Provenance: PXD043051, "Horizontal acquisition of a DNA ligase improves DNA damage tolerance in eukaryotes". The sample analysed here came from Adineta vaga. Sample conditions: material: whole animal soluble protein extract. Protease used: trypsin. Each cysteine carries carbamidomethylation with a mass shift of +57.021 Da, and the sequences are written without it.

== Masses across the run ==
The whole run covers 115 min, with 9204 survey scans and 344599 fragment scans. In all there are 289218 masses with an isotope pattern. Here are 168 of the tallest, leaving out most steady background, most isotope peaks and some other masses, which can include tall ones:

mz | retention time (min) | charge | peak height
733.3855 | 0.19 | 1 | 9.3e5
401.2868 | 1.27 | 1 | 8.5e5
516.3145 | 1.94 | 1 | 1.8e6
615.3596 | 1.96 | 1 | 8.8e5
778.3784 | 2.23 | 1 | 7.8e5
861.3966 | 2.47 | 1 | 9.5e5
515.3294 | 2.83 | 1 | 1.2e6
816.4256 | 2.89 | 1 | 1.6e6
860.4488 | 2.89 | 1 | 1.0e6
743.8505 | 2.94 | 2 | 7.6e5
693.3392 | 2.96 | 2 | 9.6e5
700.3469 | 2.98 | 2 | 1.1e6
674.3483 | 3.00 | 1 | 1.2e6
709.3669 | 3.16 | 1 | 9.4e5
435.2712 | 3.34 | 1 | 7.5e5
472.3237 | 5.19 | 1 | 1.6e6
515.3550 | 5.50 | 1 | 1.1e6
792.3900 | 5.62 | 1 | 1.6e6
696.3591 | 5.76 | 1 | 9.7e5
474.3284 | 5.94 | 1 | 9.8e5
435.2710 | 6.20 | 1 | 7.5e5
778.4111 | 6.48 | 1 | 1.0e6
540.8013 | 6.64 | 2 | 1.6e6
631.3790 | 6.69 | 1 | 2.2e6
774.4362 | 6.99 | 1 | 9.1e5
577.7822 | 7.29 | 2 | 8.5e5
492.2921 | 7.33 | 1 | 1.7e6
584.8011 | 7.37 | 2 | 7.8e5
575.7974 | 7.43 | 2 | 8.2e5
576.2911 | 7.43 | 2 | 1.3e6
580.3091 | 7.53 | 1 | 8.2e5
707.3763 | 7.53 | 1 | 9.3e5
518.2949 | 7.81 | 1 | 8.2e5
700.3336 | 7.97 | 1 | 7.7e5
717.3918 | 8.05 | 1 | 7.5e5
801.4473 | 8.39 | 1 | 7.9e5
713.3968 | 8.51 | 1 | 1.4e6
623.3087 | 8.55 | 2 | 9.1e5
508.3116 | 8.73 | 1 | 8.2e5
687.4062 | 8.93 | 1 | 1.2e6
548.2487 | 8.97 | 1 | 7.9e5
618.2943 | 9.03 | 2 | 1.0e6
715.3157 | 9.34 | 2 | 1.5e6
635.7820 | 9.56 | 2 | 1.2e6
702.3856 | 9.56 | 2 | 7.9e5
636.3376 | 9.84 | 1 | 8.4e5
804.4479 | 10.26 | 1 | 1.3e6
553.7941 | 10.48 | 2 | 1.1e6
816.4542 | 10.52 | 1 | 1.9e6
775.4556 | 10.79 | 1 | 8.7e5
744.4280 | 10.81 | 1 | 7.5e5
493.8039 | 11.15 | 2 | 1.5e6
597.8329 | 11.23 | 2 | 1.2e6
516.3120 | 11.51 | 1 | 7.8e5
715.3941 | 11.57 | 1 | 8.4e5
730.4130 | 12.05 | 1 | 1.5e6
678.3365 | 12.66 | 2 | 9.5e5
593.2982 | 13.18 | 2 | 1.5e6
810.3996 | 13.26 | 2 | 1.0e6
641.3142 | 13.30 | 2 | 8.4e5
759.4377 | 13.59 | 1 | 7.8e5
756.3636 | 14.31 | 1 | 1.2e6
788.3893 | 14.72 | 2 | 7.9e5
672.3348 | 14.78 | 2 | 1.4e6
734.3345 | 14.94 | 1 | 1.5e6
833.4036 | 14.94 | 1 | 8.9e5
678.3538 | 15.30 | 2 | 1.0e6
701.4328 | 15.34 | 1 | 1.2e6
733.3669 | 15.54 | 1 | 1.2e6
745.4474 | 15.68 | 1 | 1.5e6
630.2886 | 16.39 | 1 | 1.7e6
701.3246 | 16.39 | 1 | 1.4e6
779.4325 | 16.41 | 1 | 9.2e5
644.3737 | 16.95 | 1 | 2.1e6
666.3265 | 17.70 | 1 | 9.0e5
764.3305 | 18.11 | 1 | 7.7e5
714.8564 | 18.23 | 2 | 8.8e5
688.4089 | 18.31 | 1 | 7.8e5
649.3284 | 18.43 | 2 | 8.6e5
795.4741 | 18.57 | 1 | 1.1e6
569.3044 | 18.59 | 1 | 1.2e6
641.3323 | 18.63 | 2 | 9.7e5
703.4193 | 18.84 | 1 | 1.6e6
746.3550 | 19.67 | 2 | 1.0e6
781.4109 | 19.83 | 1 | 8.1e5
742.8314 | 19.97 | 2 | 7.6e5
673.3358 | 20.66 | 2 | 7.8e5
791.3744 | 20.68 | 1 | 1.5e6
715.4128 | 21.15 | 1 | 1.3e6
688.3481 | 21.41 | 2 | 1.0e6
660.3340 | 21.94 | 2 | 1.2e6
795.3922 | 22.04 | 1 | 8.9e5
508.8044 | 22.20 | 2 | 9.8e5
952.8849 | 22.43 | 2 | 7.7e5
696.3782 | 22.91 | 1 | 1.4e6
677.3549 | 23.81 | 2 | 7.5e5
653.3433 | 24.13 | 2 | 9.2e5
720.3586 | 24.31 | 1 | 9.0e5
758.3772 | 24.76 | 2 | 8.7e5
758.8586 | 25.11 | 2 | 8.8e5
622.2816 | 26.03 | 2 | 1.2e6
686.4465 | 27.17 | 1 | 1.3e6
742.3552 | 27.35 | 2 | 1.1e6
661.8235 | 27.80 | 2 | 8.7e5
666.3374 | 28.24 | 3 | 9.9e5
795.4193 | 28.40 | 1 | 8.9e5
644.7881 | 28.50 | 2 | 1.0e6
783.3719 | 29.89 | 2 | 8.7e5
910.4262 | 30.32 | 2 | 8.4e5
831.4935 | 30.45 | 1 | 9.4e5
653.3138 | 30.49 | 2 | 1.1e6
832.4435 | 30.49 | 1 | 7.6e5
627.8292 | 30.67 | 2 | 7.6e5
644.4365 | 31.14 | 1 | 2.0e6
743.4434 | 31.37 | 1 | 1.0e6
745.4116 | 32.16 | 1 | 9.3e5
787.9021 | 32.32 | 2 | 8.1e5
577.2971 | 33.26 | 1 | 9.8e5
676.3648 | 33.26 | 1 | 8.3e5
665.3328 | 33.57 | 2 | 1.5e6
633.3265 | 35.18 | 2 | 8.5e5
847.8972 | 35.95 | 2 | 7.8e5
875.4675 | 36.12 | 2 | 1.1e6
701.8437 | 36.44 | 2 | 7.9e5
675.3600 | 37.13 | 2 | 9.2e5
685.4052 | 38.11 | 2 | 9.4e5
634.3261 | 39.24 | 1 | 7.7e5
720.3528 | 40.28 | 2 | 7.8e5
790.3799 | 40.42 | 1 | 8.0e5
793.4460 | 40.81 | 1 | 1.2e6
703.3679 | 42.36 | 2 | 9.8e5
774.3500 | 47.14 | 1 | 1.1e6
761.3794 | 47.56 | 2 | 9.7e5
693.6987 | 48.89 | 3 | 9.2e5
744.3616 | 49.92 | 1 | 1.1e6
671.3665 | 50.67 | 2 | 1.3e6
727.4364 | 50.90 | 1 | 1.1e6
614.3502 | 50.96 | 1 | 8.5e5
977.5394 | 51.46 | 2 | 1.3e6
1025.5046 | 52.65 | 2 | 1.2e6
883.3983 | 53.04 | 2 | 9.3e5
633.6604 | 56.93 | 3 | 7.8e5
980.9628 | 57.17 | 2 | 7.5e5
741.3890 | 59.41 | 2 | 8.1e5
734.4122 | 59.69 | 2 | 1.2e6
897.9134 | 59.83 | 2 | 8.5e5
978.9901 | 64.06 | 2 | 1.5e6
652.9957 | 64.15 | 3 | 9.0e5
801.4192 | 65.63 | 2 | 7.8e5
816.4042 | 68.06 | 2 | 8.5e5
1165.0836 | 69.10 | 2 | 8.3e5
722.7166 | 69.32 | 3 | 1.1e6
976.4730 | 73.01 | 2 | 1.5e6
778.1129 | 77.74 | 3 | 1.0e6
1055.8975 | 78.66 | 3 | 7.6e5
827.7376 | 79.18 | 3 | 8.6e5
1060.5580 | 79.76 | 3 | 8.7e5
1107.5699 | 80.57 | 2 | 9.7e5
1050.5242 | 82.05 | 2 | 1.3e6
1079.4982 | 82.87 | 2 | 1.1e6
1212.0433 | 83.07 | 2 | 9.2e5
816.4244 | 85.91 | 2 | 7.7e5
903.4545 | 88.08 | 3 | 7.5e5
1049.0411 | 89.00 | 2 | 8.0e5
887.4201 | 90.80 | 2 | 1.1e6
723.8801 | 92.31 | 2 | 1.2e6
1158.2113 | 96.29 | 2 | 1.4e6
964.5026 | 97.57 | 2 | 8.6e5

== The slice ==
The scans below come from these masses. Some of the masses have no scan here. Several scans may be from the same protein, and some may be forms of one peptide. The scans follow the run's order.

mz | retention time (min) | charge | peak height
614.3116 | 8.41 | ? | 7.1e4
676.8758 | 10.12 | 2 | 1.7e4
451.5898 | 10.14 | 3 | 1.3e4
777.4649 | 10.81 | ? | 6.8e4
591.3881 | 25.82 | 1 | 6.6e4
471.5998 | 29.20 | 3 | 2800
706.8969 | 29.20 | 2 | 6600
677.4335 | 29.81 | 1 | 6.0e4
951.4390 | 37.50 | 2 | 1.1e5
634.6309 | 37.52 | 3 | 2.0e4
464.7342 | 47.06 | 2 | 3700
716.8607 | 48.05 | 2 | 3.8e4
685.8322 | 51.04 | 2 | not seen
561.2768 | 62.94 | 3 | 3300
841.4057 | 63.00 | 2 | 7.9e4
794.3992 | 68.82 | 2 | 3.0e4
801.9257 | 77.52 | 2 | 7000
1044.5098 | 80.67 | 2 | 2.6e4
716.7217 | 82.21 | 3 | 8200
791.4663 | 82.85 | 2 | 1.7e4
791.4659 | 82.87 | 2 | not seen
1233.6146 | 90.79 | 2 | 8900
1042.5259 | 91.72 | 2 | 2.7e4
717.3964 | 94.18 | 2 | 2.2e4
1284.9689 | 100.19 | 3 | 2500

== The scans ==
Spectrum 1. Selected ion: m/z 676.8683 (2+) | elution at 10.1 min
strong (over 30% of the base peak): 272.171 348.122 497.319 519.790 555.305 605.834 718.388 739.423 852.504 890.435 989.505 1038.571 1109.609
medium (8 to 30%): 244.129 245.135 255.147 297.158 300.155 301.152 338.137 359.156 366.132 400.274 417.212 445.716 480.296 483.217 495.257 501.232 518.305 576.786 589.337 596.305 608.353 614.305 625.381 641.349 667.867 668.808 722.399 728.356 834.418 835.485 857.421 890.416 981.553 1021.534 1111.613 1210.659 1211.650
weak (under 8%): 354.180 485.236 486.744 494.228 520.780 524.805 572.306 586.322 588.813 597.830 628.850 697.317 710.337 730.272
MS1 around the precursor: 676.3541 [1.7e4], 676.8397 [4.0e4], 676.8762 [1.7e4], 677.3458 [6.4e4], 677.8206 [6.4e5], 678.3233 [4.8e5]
Matched peaks:
m/z 272.17: y2 +PR
m/z 400.27: y3 +K
m/z 497.32: y4 +P
m/z 625.38: y5 +Q
m/z 739.42: y6 +N
m/z 852.50: y7 +L
m/z 981.55: y8 +E
m/z 1038.57: y9 +G
m/z 519.79: y9 2+
m/z 1109.61: y10 +A
m/z 555.31: y10 2+
m/z 1210.66: y11 +T
m/z 605.83: y11 2+
m/z 641.35: y12 2+ +A
m/z 244.13: b3 +AAT
m/z 501.23: b6 +AGE
m/z 614.31: b7 +L
m/z 728.36: b8 +N
m/z 255.15: y2-NH3
m/z 480.30: y4-NH3
m/z 608.35: y5-NH3
m/z 722.40: y6-NH3
m/z 835.49: y7-NH3
m/z 1021.53: y9-NH3
m/z 297.16: b4-H2O
m/z 354.18: b5-H2O
m/z 483.22: b6-H2O
m/z 596.31: b7-H2O
m/z 710.34: b8-H2O
m/z 586.32: a7
m/z 667.87: prec-H2O 2+
m/z 300.16: GEL internal
m/z 301.15: ATAG internal
m/z 359.16: TAGE internal
m/z 485.24: ELNQ internal
Top hit: AATAGELNQPKPR
Reliability: 99%

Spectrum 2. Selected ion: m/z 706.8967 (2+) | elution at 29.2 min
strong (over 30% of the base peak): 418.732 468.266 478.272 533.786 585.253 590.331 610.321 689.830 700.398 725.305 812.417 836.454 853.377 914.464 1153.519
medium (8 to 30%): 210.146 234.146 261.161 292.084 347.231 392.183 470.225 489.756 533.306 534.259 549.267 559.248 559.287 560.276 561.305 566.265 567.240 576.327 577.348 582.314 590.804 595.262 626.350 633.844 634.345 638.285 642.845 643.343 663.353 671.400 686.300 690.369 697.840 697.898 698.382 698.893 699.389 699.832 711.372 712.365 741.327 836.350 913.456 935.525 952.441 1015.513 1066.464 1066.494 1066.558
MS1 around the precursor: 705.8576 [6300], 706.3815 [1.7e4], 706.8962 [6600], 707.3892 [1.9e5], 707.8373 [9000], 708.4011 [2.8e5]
Matched peaks:
m/z 234.15: y2 +SK
m/z 347.23: y3 +I
m/z 478.27: y4 +M
m/z 577.35: y5 +V
m/z 699.39: b6
m/z 836.45: b7 +H
m/z 418.73: b7 2+
m/z 935.53: b8 +V
m/z 468.27: b8 2+
m/z 1066.56: b9 +M
m/z 533.79: b9 2+
m/z 590.33: b10 2+ +I
m/z 633.84: b11 2+ +S
m/z 582.31: b5-H2O
m/z 671.40: a6
m/z 697.90: prec-H2O 2+
m/z 698.38: prec-NH3 2+
Top hit: QFRPAVHVMISK
Reliability: 99%

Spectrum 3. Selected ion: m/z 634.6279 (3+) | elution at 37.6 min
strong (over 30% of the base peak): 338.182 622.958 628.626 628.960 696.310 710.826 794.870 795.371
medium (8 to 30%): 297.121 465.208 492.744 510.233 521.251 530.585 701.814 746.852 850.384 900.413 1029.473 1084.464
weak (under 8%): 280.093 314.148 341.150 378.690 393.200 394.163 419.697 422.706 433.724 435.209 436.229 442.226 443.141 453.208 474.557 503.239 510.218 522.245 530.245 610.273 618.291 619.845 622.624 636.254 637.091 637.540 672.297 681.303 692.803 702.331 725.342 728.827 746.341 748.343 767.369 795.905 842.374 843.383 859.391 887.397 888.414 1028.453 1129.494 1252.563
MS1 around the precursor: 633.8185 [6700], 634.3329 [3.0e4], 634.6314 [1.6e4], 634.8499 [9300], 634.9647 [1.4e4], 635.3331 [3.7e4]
Matched peaks:
m/z 338.18: y2 +YR
m/z 453.21: y3 +D
m/z 510.23: y4 +G
m/z 696.31: y5 +W
m/z 843.38: y6 +F
m/z 900.41: y7 +G
m/z 1028.45: y9 +GA
m/z 1129.49: y10 +T
m/z 710.83: y13 2+ +PGH
m/z 746.34: y14 2+ +A
m/z 794.87: y15 2+ +P
m/z 887.40: y17 2+ +GQ
m/z 314.15: b3 +QGQ
m/z 530.25: b12 2+
m/z 725.34: b15 2+ +FWG
m/z 701.81: y13-H2O 2+
m/z 850.38: y16-NH3 2+
m/z 297.12: b3-NH3
m/z 465.21: b5-NH3
m/z 618.29: b7-H2O
m/z 492.74: b11-H2O 2+
m/z 521.25: b12-H2O 2+
m/z 628.63: prec-H2O 3+
m/z 628.96: prec-NH3 3+
m/z 795.37: y15 2+ 13C
Top hit: QGQPAPGHTGAGFWGDYR
Reliability: 99%

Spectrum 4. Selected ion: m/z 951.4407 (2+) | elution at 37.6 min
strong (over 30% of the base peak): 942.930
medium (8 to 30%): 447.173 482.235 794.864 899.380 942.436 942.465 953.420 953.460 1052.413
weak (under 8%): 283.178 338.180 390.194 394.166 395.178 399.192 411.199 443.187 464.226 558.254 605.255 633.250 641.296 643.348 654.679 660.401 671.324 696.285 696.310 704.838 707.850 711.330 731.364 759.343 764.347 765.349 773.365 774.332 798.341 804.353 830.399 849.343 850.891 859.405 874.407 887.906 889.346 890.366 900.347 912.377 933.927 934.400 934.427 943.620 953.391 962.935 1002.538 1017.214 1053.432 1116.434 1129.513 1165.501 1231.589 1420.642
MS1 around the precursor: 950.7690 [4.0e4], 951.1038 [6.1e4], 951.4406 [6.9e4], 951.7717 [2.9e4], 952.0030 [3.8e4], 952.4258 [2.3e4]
Same neutral mass as scan 3, in a different charge state and at about the same time. Shared peaks include that scan's y2, y5, y10 and y15 2+.
Matched peaks:
m/z 338.18: y2 +YR
m/z 696.31: y5 +WGD
m/z 1129.51: y10
m/z 1420.64: y13 +PGH
m/z 794.86: y15 2+ +PA
m/z 411.20: b4
m/z 482.24: b5 +A
m/z 773.37: b8 +PGH
m/z 874.41: b9 +T
m/z 953.42: y8-H2O
m/z 394.17: b4-NH3
m/z 464.23: b5-H2O
m/z 774.33: b16-NH3 2+
m/z 942.44: prec-H2O 2+
m/z 942.93: prec-NH3 2+
Top hit: QGQPAPGHTGAGFWGDYR
Reliability: 90%

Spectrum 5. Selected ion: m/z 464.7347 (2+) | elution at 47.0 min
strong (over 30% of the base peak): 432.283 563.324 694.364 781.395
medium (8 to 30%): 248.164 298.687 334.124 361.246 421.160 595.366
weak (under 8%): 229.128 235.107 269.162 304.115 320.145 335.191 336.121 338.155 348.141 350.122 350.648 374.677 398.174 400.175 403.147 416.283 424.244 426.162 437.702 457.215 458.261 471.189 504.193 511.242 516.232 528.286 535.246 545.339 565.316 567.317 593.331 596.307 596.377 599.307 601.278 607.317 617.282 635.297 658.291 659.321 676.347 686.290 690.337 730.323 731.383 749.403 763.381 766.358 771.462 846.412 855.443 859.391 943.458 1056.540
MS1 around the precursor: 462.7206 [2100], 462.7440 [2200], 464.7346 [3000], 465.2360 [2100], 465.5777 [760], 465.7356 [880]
Matched peaks:
m/z 248.16: y2 +TK
m/z 361.25: y3 +L
m/z 432.28: y4 +A
m/z 563.32: y5 +M
m/z 694.36: y6 +M
m/z 781.40: y7 +S
m/z 235.11: b2 +FS
m/z 763.38: y7-H2O
m/z 348.14: b3-H2O
m/z 338.16: a3
m/z 334.12: MMA internal
m/z 350.12: SMM internal
m/z 421.16: SMMA internal
Top hit: FSMMALTK
Reliability: 98%

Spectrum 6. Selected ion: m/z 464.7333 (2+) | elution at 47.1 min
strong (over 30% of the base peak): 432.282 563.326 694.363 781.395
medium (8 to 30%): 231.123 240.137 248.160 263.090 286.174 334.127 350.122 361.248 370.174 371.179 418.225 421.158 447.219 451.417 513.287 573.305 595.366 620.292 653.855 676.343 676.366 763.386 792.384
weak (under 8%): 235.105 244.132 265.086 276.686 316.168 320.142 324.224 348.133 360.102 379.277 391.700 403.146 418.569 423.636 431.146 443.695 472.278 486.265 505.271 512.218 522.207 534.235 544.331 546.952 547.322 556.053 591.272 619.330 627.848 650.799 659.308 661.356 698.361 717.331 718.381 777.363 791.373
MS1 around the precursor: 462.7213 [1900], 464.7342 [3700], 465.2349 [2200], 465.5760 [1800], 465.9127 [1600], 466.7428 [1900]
Same precursor as scan 5 and at about the same time. Shared peaks include that scan's b2, y2, y3, y4, y5, y6 and y7.
Matched peaks:
m/z 248.16: y2 +TK
m/z 361.25: y3 +L
m/z 432.28: y4 +A
m/z 563.33: y5 +M
m/z 694.36: y6 +M
m/z 781.40: y7 +S
m/z 235.11: b2 +FS
m/z 676.34: y6-H2O
m/z 763.39: y7-H2O
m/z 348.13: b3-H2O
m/z 263.09: MM internal
m/z 286.17: ALT internal
m/z 316.17: MAL internal
m/z 334.13: MMA internal
m/z 350.12: SMM internal
m/z 421.16: SMMA internal
Top hit: FSMMALTK
Reliability: 95%

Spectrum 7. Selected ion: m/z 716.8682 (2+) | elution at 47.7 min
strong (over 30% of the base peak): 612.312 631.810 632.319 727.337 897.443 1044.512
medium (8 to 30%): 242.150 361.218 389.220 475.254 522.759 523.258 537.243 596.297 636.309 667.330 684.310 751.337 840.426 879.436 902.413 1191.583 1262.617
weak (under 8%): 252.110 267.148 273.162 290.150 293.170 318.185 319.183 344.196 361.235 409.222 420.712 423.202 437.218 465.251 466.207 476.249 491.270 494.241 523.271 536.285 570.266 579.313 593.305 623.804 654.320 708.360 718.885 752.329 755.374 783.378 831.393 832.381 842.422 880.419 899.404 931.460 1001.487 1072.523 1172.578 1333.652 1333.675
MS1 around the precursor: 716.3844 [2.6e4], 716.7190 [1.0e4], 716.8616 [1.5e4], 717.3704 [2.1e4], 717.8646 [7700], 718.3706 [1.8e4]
Matched peaks:
m/z 475.25: y4
m/z 612.31: y5 +H
m/z 727.34: y6 +D
m/z 840.43: y7 +L
m/z 420.71: y7 2+
m/z 897.44: y8 +G
m/z 1044.51: y9 +F
m/z 522.76: y9 2+
m/z 1191.58: y10 +F
m/z 596.30: y10 2+
m/z 1262.62: y11 +A
m/z 631.81: y11 2+
m/z 1333.65: y12 +A
m/z 667.33: y12 2+
m/z 242.15: b3 +VAA
m/z 389.22: b4 +F
m/z 536.29: b5 +F
m/z 593.31: b6 +G
m/z 1072.52: b10
m/z 879.44: y8-H2O
m/z 880.42: y8-NH3
m/z 708.36: prec-NH3 2+
m/z 252.11: HN internal
m/z 290.15: AAF internal
m/z 423.20: AFFG internal
m/z 437.22: AAFF internal
m/z 465.25: FFGL internal
m/z 466.21: DHNV internal
m/z 523.26: y9 2+ 13C
Top hit: VAAFFGLDHNVDK
Reliability: 99%

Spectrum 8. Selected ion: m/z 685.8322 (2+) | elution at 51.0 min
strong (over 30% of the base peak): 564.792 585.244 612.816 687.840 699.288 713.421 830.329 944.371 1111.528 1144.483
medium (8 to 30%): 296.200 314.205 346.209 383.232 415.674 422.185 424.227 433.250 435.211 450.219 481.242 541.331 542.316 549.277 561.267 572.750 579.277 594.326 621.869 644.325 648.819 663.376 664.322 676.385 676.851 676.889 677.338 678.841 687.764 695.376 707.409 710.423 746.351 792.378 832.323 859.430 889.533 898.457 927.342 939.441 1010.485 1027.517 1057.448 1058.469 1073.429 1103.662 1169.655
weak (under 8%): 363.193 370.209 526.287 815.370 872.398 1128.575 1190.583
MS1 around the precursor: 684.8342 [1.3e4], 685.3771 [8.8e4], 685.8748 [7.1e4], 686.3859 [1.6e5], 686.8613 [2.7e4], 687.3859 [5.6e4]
Matched peaks:
m/z 422.19: y3 +CSR
m/z 585.24: y4 +Y
m/z 699.29: y5 +N
m/z 830.33: y6 +M
m/z 415.67: y6 2+
m/z 944.37: y7 +N
m/z 1057.45: y8 +L
m/z 1144.48: y9 +S
m/z 572.75: y9 2+
m/z 314.21: b3 +IIS
m/z 541.33: b5 +LN
m/z 927.34: y7-NH3
m/z 296.20: b3-H2O
Top hit: IISLNMNYCSR
Reliability: 95%

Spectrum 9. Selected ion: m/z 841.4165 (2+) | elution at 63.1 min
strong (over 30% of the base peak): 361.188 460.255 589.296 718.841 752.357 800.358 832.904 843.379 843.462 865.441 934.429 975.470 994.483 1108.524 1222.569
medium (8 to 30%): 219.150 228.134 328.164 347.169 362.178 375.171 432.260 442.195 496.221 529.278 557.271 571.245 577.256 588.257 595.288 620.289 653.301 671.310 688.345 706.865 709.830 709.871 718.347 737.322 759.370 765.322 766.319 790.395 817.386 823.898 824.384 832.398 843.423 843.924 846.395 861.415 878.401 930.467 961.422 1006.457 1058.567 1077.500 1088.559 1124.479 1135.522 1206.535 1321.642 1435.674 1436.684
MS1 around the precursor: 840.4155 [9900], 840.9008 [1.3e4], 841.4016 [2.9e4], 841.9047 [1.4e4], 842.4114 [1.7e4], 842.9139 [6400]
Matched peaks:
m/z 347.17: y3 +DGR
m/z 589.30: y5 +EL
m/z 752.36: y6 +Y
m/z 865.44: y7 +L
m/z 994.48: y8 +E
m/z 1108.52: y9 +N
m/z 1321.64: y11 +VN
m/z 1435.67: y12 +N
m/z 718.35: y12 2+
m/z 361.19: b3 +FVN
m/z 460.26: b4 +V
m/z 688.35: b6 +NN
m/z 817.39: b7 +E
m/z 930.47: b8 +L
m/z 1222.57: b10 +YE
m/z 709.83: y12-NH3 2+
m/z 759.37: y13-NH3 2+
m/z 557.27: b5-NH3
m/z 671.31: b6-NH3
m/z 800.36: b7-NH3
m/z 219.15: a2
m/z 432.26: a4
m/z 832.40: prec-H2O 2+
m/z 832.90: prec-NH3 2+
m/z 328.16: NVN internal
m/z 1436.68: y12 13C
Top hit: FVNVNNELYELDGR
Reliability: 99%

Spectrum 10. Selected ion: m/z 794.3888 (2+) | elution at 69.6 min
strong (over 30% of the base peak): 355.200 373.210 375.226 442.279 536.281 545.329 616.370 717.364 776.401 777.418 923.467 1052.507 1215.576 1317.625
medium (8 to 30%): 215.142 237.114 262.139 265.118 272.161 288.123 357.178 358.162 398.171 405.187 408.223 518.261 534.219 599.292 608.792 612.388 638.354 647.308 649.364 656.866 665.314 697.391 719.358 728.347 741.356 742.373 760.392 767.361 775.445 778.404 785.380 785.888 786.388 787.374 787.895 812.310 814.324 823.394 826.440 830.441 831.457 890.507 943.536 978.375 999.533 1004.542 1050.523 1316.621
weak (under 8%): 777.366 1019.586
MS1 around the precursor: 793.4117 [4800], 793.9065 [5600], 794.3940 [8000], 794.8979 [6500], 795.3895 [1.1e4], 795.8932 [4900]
Matched peaks:
m/z 262.14: y2 +DK
m/z 375.23: y3 +I
m/z 545.33: y5 +GI
m/z 616.37: y6 +A
m/z 776.40: y7 +C
m/z 923.47: y8 +F
m/z 1052.51: y9 +E
m/z 1215.58: y10 +Y
m/z 1316.62: y11 +T
m/z 272.16: b3 +SAI
m/z 373.21: b4 +T
m/z 536.28: b5 +Y
m/z 665.31: b6 +E
m/z 599.29: y10-H2O 2+
m/z 742.37: y13-NH3 2+
m/z 355.20: b4-H2O
m/z 518.26: b5-H2O
m/z 647.31: b6-H2O
m/z 785.38: prec-H2O 2+
m/z 785.89: prec-NH3 2+
m/z 265.12: TY internal
m/z 786.39: prec-NH3 2+ 13C
m/z 1317.63: y11 13C
Top hit: SAITYEFCAGIIDK
Reliability: 99%

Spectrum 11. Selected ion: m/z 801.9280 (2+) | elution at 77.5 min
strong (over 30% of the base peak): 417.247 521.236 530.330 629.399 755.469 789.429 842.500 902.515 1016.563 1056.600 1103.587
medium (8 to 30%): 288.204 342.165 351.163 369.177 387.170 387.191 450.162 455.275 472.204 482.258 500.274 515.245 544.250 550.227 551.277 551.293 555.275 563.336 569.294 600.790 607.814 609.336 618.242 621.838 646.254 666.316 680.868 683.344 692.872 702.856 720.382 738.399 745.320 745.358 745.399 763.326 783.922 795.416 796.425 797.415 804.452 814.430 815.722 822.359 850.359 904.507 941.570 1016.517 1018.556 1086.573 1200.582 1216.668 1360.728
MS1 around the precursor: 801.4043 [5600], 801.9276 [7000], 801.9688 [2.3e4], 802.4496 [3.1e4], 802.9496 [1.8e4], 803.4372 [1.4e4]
Matched peaks:
m/z 288.20: y2 +IR
m/z 417.25: y3 +E
m/z 530.33: y4 +L
m/z 629.40: y5 +V
m/z 789.43: y6 +C
m/z 902.52: y7 +L
m/z 1016.56: y8 +N
m/z 1103.59: y9 +S
m/z 1216.67: y10 +L
m/z 1360.73: y12 +GS
m/z 680.87: y12 2+
m/z 387.19: b4
m/z 500.27: b5 +L
m/z 814.43: b8 +SNL
m/z 1086.57: y9-NH3
m/z 369.18: b4-H2O
m/z 482.26: b5-H2O
m/z 569.29: b6-H2O
m/z 683.34: b7-H2O
m/z 796.43: b8-H2O
Top hit: EIGSLSNLCVLEIR
Reliability: 99%

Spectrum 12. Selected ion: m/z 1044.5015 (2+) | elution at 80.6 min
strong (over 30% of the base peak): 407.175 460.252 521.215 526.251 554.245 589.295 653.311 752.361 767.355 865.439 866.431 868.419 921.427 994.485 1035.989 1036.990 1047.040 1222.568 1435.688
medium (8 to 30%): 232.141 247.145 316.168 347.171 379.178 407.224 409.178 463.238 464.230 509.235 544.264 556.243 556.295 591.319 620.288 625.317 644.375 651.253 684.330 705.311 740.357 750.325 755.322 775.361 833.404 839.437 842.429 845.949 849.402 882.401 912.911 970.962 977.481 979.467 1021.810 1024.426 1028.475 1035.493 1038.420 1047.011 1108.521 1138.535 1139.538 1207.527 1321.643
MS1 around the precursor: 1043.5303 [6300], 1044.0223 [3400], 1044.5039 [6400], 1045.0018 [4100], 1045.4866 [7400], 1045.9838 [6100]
Compared with scan 9, the neutral mass is about 406.17 Da heavier. Recurring here: scan 9's y3, y5, y6, y7, y8, y9, y11 and y12. Moved by the same mass, divided by the ion's charge: that scan's b3 to 767.36 (b6 here), b4 to 866.43 (b7 here), y12 2+ to 921.43 (y15 2+ here).
Matched peaks:
m/z 232.14: y2 +GR
m/z 347.17: y3 +D
m/z 460.25: y4 +L
m/z 589.30: y5 +E
m/z 752.36: y6 +Y
m/z 865.44: y7 +L
m/z 994.49: y8 +E
m/z 1108.52: y9 +N
m/z 1222.57: y10 +N
m/z 1321.64: y11 +V
m/z 1435.69: y12 +N
m/z 921.43: y15 2+ +CFV
m/z 970.96: y16 2+ +V
m/z 247.15: b2 +FV
m/z 407.18: b3 +C
m/z 554.25: b4 +F
m/z 653.31: b5 +V
m/z 767.36: b6 +N
m/z 866.43: b7 +V
m/z 912.91: y15-NH3 2+
m/z 750.33: b6-NH3
m/z 849.40: b7-NH3
m/z 379.18: a3
m/z 526.25: a4
m/z 625.32: a5
m/z 1035.49: prec-H2O 2+
m/z 1035.99: prec-NH3 2+
m/z 521.22: CFVN internal
Top hit: FVCFVNVNNELYELDGR
Reliability: 99%

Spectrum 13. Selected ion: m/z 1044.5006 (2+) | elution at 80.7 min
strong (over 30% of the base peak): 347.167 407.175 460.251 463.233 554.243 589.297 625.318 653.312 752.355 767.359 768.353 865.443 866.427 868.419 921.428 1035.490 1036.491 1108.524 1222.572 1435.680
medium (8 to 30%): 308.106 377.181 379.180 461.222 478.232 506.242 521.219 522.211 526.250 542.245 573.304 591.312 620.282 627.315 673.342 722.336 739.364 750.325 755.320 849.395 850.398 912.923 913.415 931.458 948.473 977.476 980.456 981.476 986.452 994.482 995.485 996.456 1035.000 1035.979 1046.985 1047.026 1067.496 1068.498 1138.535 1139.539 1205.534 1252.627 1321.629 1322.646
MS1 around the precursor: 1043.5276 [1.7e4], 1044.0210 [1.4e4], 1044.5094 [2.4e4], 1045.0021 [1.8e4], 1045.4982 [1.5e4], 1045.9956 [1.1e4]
The same precursor as scan 12 and at about the same time. The peaks in common include that scan's y6, y7, y8, y9, y10, y11, y12 and y15 2+.
Matched peaks:
m/z 347.17: y3 +DGR
m/z 460.25: y4 +L
m/z 589.30: y5 +E
m/z 752.36: y6 +Y
m/z 865.44: y7 +L
m/z 994.48: y8 +E
m/z 1108.52: y9 +N
m/z 1222.57: y10 +N
m/z 1321.63: y11 +V
m/z 1435.68: y12 +N
m/z 921.43: y15 2+ +CFV
m/z 407.18: b3 +FVC
m/z 554.24: b4 +F
m/z 653.31: b5 +V
m/z 767.36: b6 +N
m/z 866.43: b7 +V
m/z 980.46: b8 +N
m/z 912.92: y15-NH3 2+
m/z 750.33: b6-NH3
m/z 849.40: b7-NH3
m/z 1205.53: b10-H2O
m/z 379.18: a3
m/z 526.25: a4
m/z 625.32: a5
m/z 739.36: a6
m/z 1035.49: prec-H2O 2+
m/z 1035.98: prec-NH3 2+
m/z 308.11: CF internal
m/z 506.24: VCFV internal
m/z 521.22: CFVN internal
m/z 995.49: y8 13C
Top hit: FVCFVNVNNELYELDGR
Reliability: 99%

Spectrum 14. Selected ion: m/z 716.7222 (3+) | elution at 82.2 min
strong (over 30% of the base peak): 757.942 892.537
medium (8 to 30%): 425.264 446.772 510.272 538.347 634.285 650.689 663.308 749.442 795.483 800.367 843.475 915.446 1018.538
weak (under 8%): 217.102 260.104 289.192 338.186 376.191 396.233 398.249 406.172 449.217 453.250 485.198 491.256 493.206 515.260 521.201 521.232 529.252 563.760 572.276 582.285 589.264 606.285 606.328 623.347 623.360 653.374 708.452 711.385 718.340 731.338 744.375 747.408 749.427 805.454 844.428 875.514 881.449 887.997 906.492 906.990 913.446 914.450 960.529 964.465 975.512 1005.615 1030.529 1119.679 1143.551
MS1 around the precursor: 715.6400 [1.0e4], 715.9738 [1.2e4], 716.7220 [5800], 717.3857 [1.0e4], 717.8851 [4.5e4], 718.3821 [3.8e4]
Matched peaks:
m/z 425.26: y3 +HLR
m/z 538.35: y4 +I
m/z 708.45: y6 +GI
m/z 795.48: y7 +S
m/z 398.25: y7 2+
m/z 892.54: y8 +P
m/z 446.77: y8 2+
m/z 1005.62: y9 +L
m/z 1119.68: y10 +N
m/z 757.94: y14 2+
m/z 843.48: y16 2+ +GN
m/z 960.53: y18 2+ +FS
m/z 376.19: b3 +LDF
m/z 634.29: b6 +SGN
m/z 731.34: b7 +P
m/z 844.43: b8 +L
m/z 915.45: b9 +A
m/z 1143.55: b11 +NN
m/z 875.51: y8-NH3
m/z 749.43: y14-NH3 2+
m/z 606.29: a6
m/z 406.17: FSGN internal
m/z 510.27: PLANN internal
Top hit: LDFSGNPLANNLPSGIIHLR
Reliability: 99%

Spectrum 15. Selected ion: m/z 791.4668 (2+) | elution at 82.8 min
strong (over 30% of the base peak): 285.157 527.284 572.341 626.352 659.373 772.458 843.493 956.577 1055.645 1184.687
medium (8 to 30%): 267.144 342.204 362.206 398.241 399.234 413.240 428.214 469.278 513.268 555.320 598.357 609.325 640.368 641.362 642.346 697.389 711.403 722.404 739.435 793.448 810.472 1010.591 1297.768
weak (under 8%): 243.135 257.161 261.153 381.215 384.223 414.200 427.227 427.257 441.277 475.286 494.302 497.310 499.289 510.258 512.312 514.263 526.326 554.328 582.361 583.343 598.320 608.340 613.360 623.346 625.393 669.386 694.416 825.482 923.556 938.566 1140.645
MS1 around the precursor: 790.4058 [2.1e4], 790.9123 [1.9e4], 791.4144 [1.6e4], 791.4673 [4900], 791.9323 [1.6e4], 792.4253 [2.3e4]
Matched peaks:
m/z 261.15: y2 +NK
m/z 362.21: y3 +T
m/z 475.29: y4 +L
m/z 572.34: y5 +P
m/z 659.37: y6 +S
m/z 772.46: y7 +L
m/z 843.49: y8 +A
m/z 956.58: y9 +L
m/z 1055.65: y10 +V
m/z 1184.69: y11 +E
m/z 1297.77: y12 +I
m/z 285.16: b3 +NAV
m/z 398.24: b4 +I
m/z 527.28: b5 +E
m/z 626.35: b6 +V
m/z 739.44: b7 +L
m/z 810.47: b8 +A
m/z 923.56: b9 +L
m/z 1010.59: b10 +S
m/z 554.33: y5-H2O
m/z 555.32: y5-NH3
m/z 641.36: y6-H2O
m/z 642.35: y6-NH3
m/z 825.48: y8-H2O
m/z 413.24: y8-H2O 2+
m/z 938.57: y9-H2O
m/z 267.14: b3-H2O
m/z 381.22: b4-NH3
m/z 510.26: b5-NH3
m/z 608.34: b6-H2O
m/z 609.33: b6-NH3
m/z 722.40: b7-NH3
m/z 793.45: b8-NH3
m/z 257.16: a3
m/z 499.29: a5
m/z 598.36: a6
m/z 243.14: IE internal
m/z 342.20: VIE internal
Top hit: NAVIEVLALSPLTNK
Reliability: 99%

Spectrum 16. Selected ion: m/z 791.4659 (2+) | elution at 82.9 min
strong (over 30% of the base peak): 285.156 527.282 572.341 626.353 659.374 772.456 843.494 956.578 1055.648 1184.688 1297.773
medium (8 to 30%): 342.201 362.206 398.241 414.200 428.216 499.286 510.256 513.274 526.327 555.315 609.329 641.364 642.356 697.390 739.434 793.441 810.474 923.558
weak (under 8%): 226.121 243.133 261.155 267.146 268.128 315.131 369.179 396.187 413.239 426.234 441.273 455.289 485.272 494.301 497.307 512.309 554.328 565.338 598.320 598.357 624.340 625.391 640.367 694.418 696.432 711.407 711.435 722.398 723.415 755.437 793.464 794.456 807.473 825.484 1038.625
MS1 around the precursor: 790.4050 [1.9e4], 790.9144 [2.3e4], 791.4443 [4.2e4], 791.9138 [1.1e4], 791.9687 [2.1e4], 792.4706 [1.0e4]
Same precursor as scan 15 and at about the same time. Shared peaks include scan 15's y5, y6, y7, y8, y9, y10, y11 and y12.
Matched peaks:
m/z 261.16: y2 +NK
m/z 362.21: y3 +T
m/z 572.34: y5 +PL
m/z 659.37: y6 +S
m/z 772.46: y7 +L
m/z 843.49: y8 +A
m/z 956.58: y9 +L
m/z 1055.65: y10 +V
m/z 1184.69: y11 +E
m/z 1297.77: y12 +I
m/z 285.16: b3 +NAV
m/z 398.24: b4 +I
m/z 527.28: b5 +E
m/z 626.35: b6 +V
m/z 739.43: b7 +L
m/z 810.47: b8 +A
m/z 923.56: b9 +L
m/z 554.33: y5-H2O
m/z 555.32: y5-NH3
m/z 641.36: y6-H2O
m/z 755.44: y7-NH3
m/z 825.48: y8-H2O
m/z 1038.63: y10-NH3
m/z 267.15: b3-H2O
m/z 268.13: b3-NH3
m/z 510.26: b5-NH3
m/z 609.33: b6-NH3
m/z 793.44: b8-NH3
m/z 499.29: a5
m/z 598.36: a6
m/z 243.13: IE internal
m/z 342.20: VIE internal
m/z 413.24: AVIE internal
m/z 426.23: PLTN internal
m/z 441.27: VIEV internal
m/z 455.29: IEVL internal
Top hit: NAVIEVLALSPLTNK
Reliability: 99%

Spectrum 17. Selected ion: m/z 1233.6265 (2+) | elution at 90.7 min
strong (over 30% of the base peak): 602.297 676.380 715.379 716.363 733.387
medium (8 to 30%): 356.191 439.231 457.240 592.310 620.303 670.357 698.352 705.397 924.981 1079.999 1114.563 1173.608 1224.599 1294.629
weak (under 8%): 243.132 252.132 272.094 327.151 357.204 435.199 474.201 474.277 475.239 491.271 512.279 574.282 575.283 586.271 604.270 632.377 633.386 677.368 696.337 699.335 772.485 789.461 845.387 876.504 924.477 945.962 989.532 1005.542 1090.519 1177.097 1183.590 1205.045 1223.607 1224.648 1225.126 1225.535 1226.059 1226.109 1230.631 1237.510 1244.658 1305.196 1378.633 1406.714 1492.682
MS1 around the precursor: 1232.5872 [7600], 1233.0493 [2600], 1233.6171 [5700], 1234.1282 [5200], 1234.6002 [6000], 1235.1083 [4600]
Matched peaks:
m/z 676.38: y6
m/z 789.46: y7 +L
m/z 876.50: y8 +S
m/z 1005.54: y9 +E
m/z 1406.71: y13
m/z 356.19: b3 +NQL
m/z 457.24: b4 +T
m/z 620.30: b5 +Y
m/z 733.39: b6 +L
m/z 439.23: b4-H2O
m/z 602.30: b5-H2O
m/z 715.38: b6-H2O
m/z 716.36: b6-NH3
m/z 1224.65: b11-H2O
m/z 592.31: a5
m/z 705.40: a6
m/z 243.13: EI internal
Top hit: NQLTYLPVEIAGCESLGMLSLR as its M+2 isotope
Reliability: 90%

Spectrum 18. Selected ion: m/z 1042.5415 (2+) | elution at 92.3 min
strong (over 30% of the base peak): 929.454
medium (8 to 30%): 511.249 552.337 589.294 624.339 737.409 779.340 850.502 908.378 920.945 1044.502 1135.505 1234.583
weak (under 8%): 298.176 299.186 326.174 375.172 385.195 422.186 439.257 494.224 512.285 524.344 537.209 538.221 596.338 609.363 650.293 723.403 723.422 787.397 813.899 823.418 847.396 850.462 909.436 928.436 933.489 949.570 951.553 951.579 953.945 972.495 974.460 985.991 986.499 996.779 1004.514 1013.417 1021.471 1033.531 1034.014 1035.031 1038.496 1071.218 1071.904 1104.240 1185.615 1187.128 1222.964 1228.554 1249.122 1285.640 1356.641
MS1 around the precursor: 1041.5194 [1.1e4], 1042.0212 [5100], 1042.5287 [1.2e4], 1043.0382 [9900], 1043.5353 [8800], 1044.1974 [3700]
Matched peaks:
m/z 422.19: y3 +CSR
m/z 537.21: y4 +D
m/z 650.29: y5 +L
m/z 779.34: y6 +E
m/z 908.38: y7 +E
m/z 1021.47: y8 +L
m/z 1135.51: y9 +N
m/z 1234.58: y10 +V
m/z 823.42: y14 2+
m/z 929.45: y16 2+ +PD
m/z 985.99: y17 2+ +L
m/z 439.26: b4
m/z 552.34: b5 +I
m/z 609.36: b6 +G
m/z 737.41: b7 +Q
m/z 850.50: b8 +L
m/z 949.57: b9 +V
m/z 920.95: y16-NH3 2+
m/z 524.34: a5
m/z 1033.53: prec-H2O 2+
m/z 1034.01: prec-NH3 2+
m/z 511.25: PDIGQ internal
m/z 624.34: PDIGQL internal
m/z 986.50: y17 2+ 13C
Top hit: ILPDIGQLVNLEELDCSR
Reliability: 99%

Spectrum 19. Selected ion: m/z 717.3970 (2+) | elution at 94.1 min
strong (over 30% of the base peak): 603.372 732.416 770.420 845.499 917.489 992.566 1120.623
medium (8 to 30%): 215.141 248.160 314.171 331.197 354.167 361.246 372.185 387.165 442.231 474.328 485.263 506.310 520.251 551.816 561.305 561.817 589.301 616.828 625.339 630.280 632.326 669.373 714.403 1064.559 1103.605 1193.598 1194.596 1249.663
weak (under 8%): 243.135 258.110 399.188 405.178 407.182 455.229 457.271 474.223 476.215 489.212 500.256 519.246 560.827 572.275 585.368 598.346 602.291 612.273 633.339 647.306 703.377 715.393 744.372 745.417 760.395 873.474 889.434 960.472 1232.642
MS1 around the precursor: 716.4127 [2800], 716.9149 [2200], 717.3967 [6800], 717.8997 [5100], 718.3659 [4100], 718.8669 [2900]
Matched peaks:
m/z 248.16: y2 +TK
m/z 361.25: y3 +I
m/z 474.33: y4 +L
m/z 603.37: y5 +E
m/z 732.42: y6 +E
m/z 845.50: y7 +L
m/z 992.57: y8 +F
m/z 1120.62: y9 +Q
m/z 560.83: y9 2+
m/z 1249.66: y10 +E
m/z 625.34: y10 2+
m/z 314.17: b3 +ALE
m/z 442.23: b4 +Q
m/z 589.30: b5 +F
m/z 960.47: b8 +LEE
m/z 585.37: y5-H2O
m/z 714.40: y6-H2O
m/z 715.39: y6-NH3
m/z 1103.61: y9-NH3
m/z 551.82: y9-H2O 2+
m/z 1232.64: y10-NH3
m/z 616.83: y10-NH3 2+
m/z 572.28: b5-NH3
m/z 561.31: a5
m/z 215.14: IT internal
m/z 243.14: LE internal
m/z 258.11: EQ internal
m/z 387.17: EQF-H2O internal
m/z 405.18: EQF internal
m/z 485.26: LEEL internal
m/z 519.25: FLEE internal
Top hit: ALEQFLEELITK
Reliability: 99%

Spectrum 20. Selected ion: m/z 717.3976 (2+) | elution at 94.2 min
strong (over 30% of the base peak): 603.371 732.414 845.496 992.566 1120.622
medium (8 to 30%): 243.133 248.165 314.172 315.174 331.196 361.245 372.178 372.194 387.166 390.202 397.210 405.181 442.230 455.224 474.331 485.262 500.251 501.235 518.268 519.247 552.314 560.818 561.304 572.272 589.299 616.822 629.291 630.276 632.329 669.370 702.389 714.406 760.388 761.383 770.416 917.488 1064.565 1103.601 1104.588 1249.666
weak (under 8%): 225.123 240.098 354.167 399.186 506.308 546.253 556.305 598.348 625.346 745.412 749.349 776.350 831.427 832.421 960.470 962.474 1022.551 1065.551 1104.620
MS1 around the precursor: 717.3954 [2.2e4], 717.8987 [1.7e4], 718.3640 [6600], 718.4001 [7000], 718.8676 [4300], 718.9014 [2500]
Same precursor as scan 19 and at about the same time. Shared peaks include that scan's y5, y6, y7, y8, y9, y9 2+, y10 and y10 2+.
Matched peaks:
m/z 248.17: y2 +TK
m/z 361.25: y3 +I
m/z 474.33: y4 +L
m/z 603.37: y5 +E
m/z 732.41: y6 +E
m/z 845.50: y7 +L
m/z 992.57: y8 +F
m/z 1120.62: y9 +Q
m/z 560.82: y9 2+
m/z 1249.67: y10 +E
m/z 625.35: y10 2+
m/z 314.17: b3 +ALE
m/z 442.23: b4 +Q
m/z 589.30: b5 +F
m/z 702.39: b6 +L
m/z 831.43: b7 +E
m/z 960.47: b8 +E
m/z 714.41: y6-H2O
m/z 1103.60: y9-NH3
m/z 616.82: y10-NH3 2+
m/z 572.27: b5-NH3
m/z 561.30: a5
m/z 225.12: LE-H2O internal
m/z 243.13: LE internal
m/z 354.17: LEE-H2O internal
m/z 372.18: LEE internal
m/z 372.19: FLE-H2O internal
m/z 387.17: EQF-H2O internal
m/z 390.20: FLE internal
m/z 405.18: EQF internal
m/z 485.26: LEEL internal
m/z 519.25: FLEE internal
Top hit: ALEQFLEELITK
Reliability: 99%

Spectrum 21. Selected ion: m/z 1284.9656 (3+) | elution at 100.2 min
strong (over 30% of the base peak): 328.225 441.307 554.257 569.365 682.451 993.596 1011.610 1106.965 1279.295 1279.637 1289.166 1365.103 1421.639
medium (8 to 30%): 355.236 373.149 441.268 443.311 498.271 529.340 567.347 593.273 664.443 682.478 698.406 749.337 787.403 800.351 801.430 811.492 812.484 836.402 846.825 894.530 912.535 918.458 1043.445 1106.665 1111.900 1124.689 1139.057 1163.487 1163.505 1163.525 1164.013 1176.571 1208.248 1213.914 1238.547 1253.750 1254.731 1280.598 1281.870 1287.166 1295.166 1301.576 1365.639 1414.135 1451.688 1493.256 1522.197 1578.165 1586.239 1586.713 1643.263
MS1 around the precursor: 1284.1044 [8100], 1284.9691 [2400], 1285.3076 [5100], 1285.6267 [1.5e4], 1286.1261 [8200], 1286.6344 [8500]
Matched peaks:
m/z 554.26: y4
m/z 749.34: y12 2+
m/z 1106.97: y18 2+
m/z 1163.51: y19 2+ +I
m/z 1365.10: y22 2+ +QQF
m/z 1421.64: y23 2+ +L
m/z 1586.24: y26 2+ +ETV
m/z 328.23: b3 +TLL
m/z 441.31: b4 +L
m/z 569.37: b5 +Q
m/z 682.45: b6 +L
m/z 811.49: b7 +E
m/z 912.54: b8 +T
m/z 1011.61: b9 +V
m/z 1124.69: b10 +L
m/z 664.44: b6-H2O
m/z 894.53: b8-H2O
m/z 993.60: b9-H2O
m/z 1106.67: b10-H2O
m/z 1279.30: prec-NH3 3+
m/z 355.24: LLQ internal
m/z 1164.01: y19 2+ 13C
m/z 1279.64: prec-NH3 3+ 13C
Top hit: TLLLQLETVLQQFIQNDEQTSHQFQAMNSYER
Reliability: 90%

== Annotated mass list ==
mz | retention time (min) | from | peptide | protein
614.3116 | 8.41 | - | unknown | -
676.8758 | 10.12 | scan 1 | AATAGELNQPKPR | Ubiquitin carboxyl-terminal hydrolase (A0A813T0J0)
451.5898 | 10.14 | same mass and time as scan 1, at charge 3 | AATAGELNQPKPR | Ubiquitin carboxyl-terminal hydrolase (A0A813T0J0)
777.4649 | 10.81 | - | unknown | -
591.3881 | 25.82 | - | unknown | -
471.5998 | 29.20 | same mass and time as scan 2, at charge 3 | QFRPAVHVMISK | Uridine diphosphate glucose pyrophosphatase NUDT14 (A0A814A2P9)
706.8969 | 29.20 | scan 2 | QFRPAVHVMISK | Uridine diphosphate glucose pyrophosphatase NUDT14 (A0A814A2P9)
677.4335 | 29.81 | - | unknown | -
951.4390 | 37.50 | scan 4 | QGQPAPGHTGAGFWGDYR | Sphingomyelin phosphodiesterase (A0A815EJC5)
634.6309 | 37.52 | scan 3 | QGQPAPGHTGAGFWGDYR | Sphingomyelin phosphodiesterase (A0A815EJC5)
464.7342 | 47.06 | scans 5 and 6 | FSMMALTK | Ubiquitin carboxyl-terminal hydrolase (A0A813T0J0)
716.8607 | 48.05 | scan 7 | VAAFFGLDHNVDK | Protein-tyrosine-phosphatase (A0A813R9A9)
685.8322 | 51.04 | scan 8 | IISLNMNYCSR | Sphingomyelin phosphodiesterase (A0A815EJC5)
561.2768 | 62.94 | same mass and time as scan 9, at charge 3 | FVNVNNELYELDGR | Ubiquitin carboxyl-terminal hydrolase (A0A813T0J0)
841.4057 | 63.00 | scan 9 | FVNVNNELYELDGR | Ubiquitin carboxyl-terminal hydrolase (A0A813T0J0)
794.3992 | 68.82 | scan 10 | SAITYEFCAGIIDK | Uridine diphosphate glucose pyrophosphatase NUDT14 (A0A814A2P9)
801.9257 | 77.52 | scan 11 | EIGSLSNLCVLEIR | PDZ domain-containing protein (A0A814RKG3)
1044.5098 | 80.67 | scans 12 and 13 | FVCFVNVNNELYELDGR | Ubiquitin carboxyl-terminal hydrolase (A0A813T0J0)
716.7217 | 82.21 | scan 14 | LDFSGNPLANNLPSGIIHLR | PDZ domain-containing protein (A0A814RKG3)
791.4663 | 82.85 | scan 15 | NAVIEVLALSPLTNK | Sphingomyelin phosphodiesterase (A0A815EJC5)
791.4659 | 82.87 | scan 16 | NAVIEVLALSPLTNK | Sphingomyelin phosphodiesterase (A0A815EJC5)
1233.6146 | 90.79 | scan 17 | NQLTYLPVEIAGCESLGMLSLR as its M+2 isotope | PDZ domain-containing protein (A0A814RKG3)
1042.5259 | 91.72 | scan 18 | ILPDIGQLVNLEELDCSR | PDZ domain-containing protein (A0A814RKG3)
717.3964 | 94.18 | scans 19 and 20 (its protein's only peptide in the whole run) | ALEQFLEELITK | Transcription factor CBF/NF-Y/archaeal histone domain-containing protein (A0A814JWX2) (rests on one peptide)
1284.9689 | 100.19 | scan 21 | TLLLQLETVLQQFIQNDEQTSHQFQAMNSYER | Protein-tyrosine-phosphatase (A0A813R9A9)

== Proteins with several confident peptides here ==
- Scans 1, 5, 6, 9, 12 and 13: 4 peptides of Ubiquitin carboxyl-terminal hydrolase (VCS650_LOCUS4254, A0A813T0J0, Adineta steineri). These scans cover residues 11-23, 189-205 and 294-301 of its 303 residues.
- Scans 2 and 10: 2 peptides of Uridine diphosphate glucose pyrophosphatase NUDT14 (XAT740_LOCUS8318, A0A814A2P9, Adineta ricciae). These scans cover residues 78-89 and 109-122 of its 231 residues.
- Scans 3, 4, 8, 15 and 16: 3 peptides of Sphingomyelin phosphodiesterase (EDS130_LOCUS4077, A0A815EJC5, Adineta ricciae). These scans cover residues 130-144, 219-236 and 365-375 of its 604 residues.
- Scans 7 and 21: 2 peptides of Protein-tyrosine-phosphatase (EDS130_LOCUS3716, A0A813R9A9, Adineta ricciae). These scans cover residues 151-182 and 188-200 of its 1643 residues.
- Scans 11, 14, 17 and 18: 4 peptides of PDZ domain-containing protein (EDS130_LOCUS21728, A0A814RKG3, Adineta ricciae). These scans cover residues 74-91, 110-129, 147-160 and 324-345 of its 1694 residues.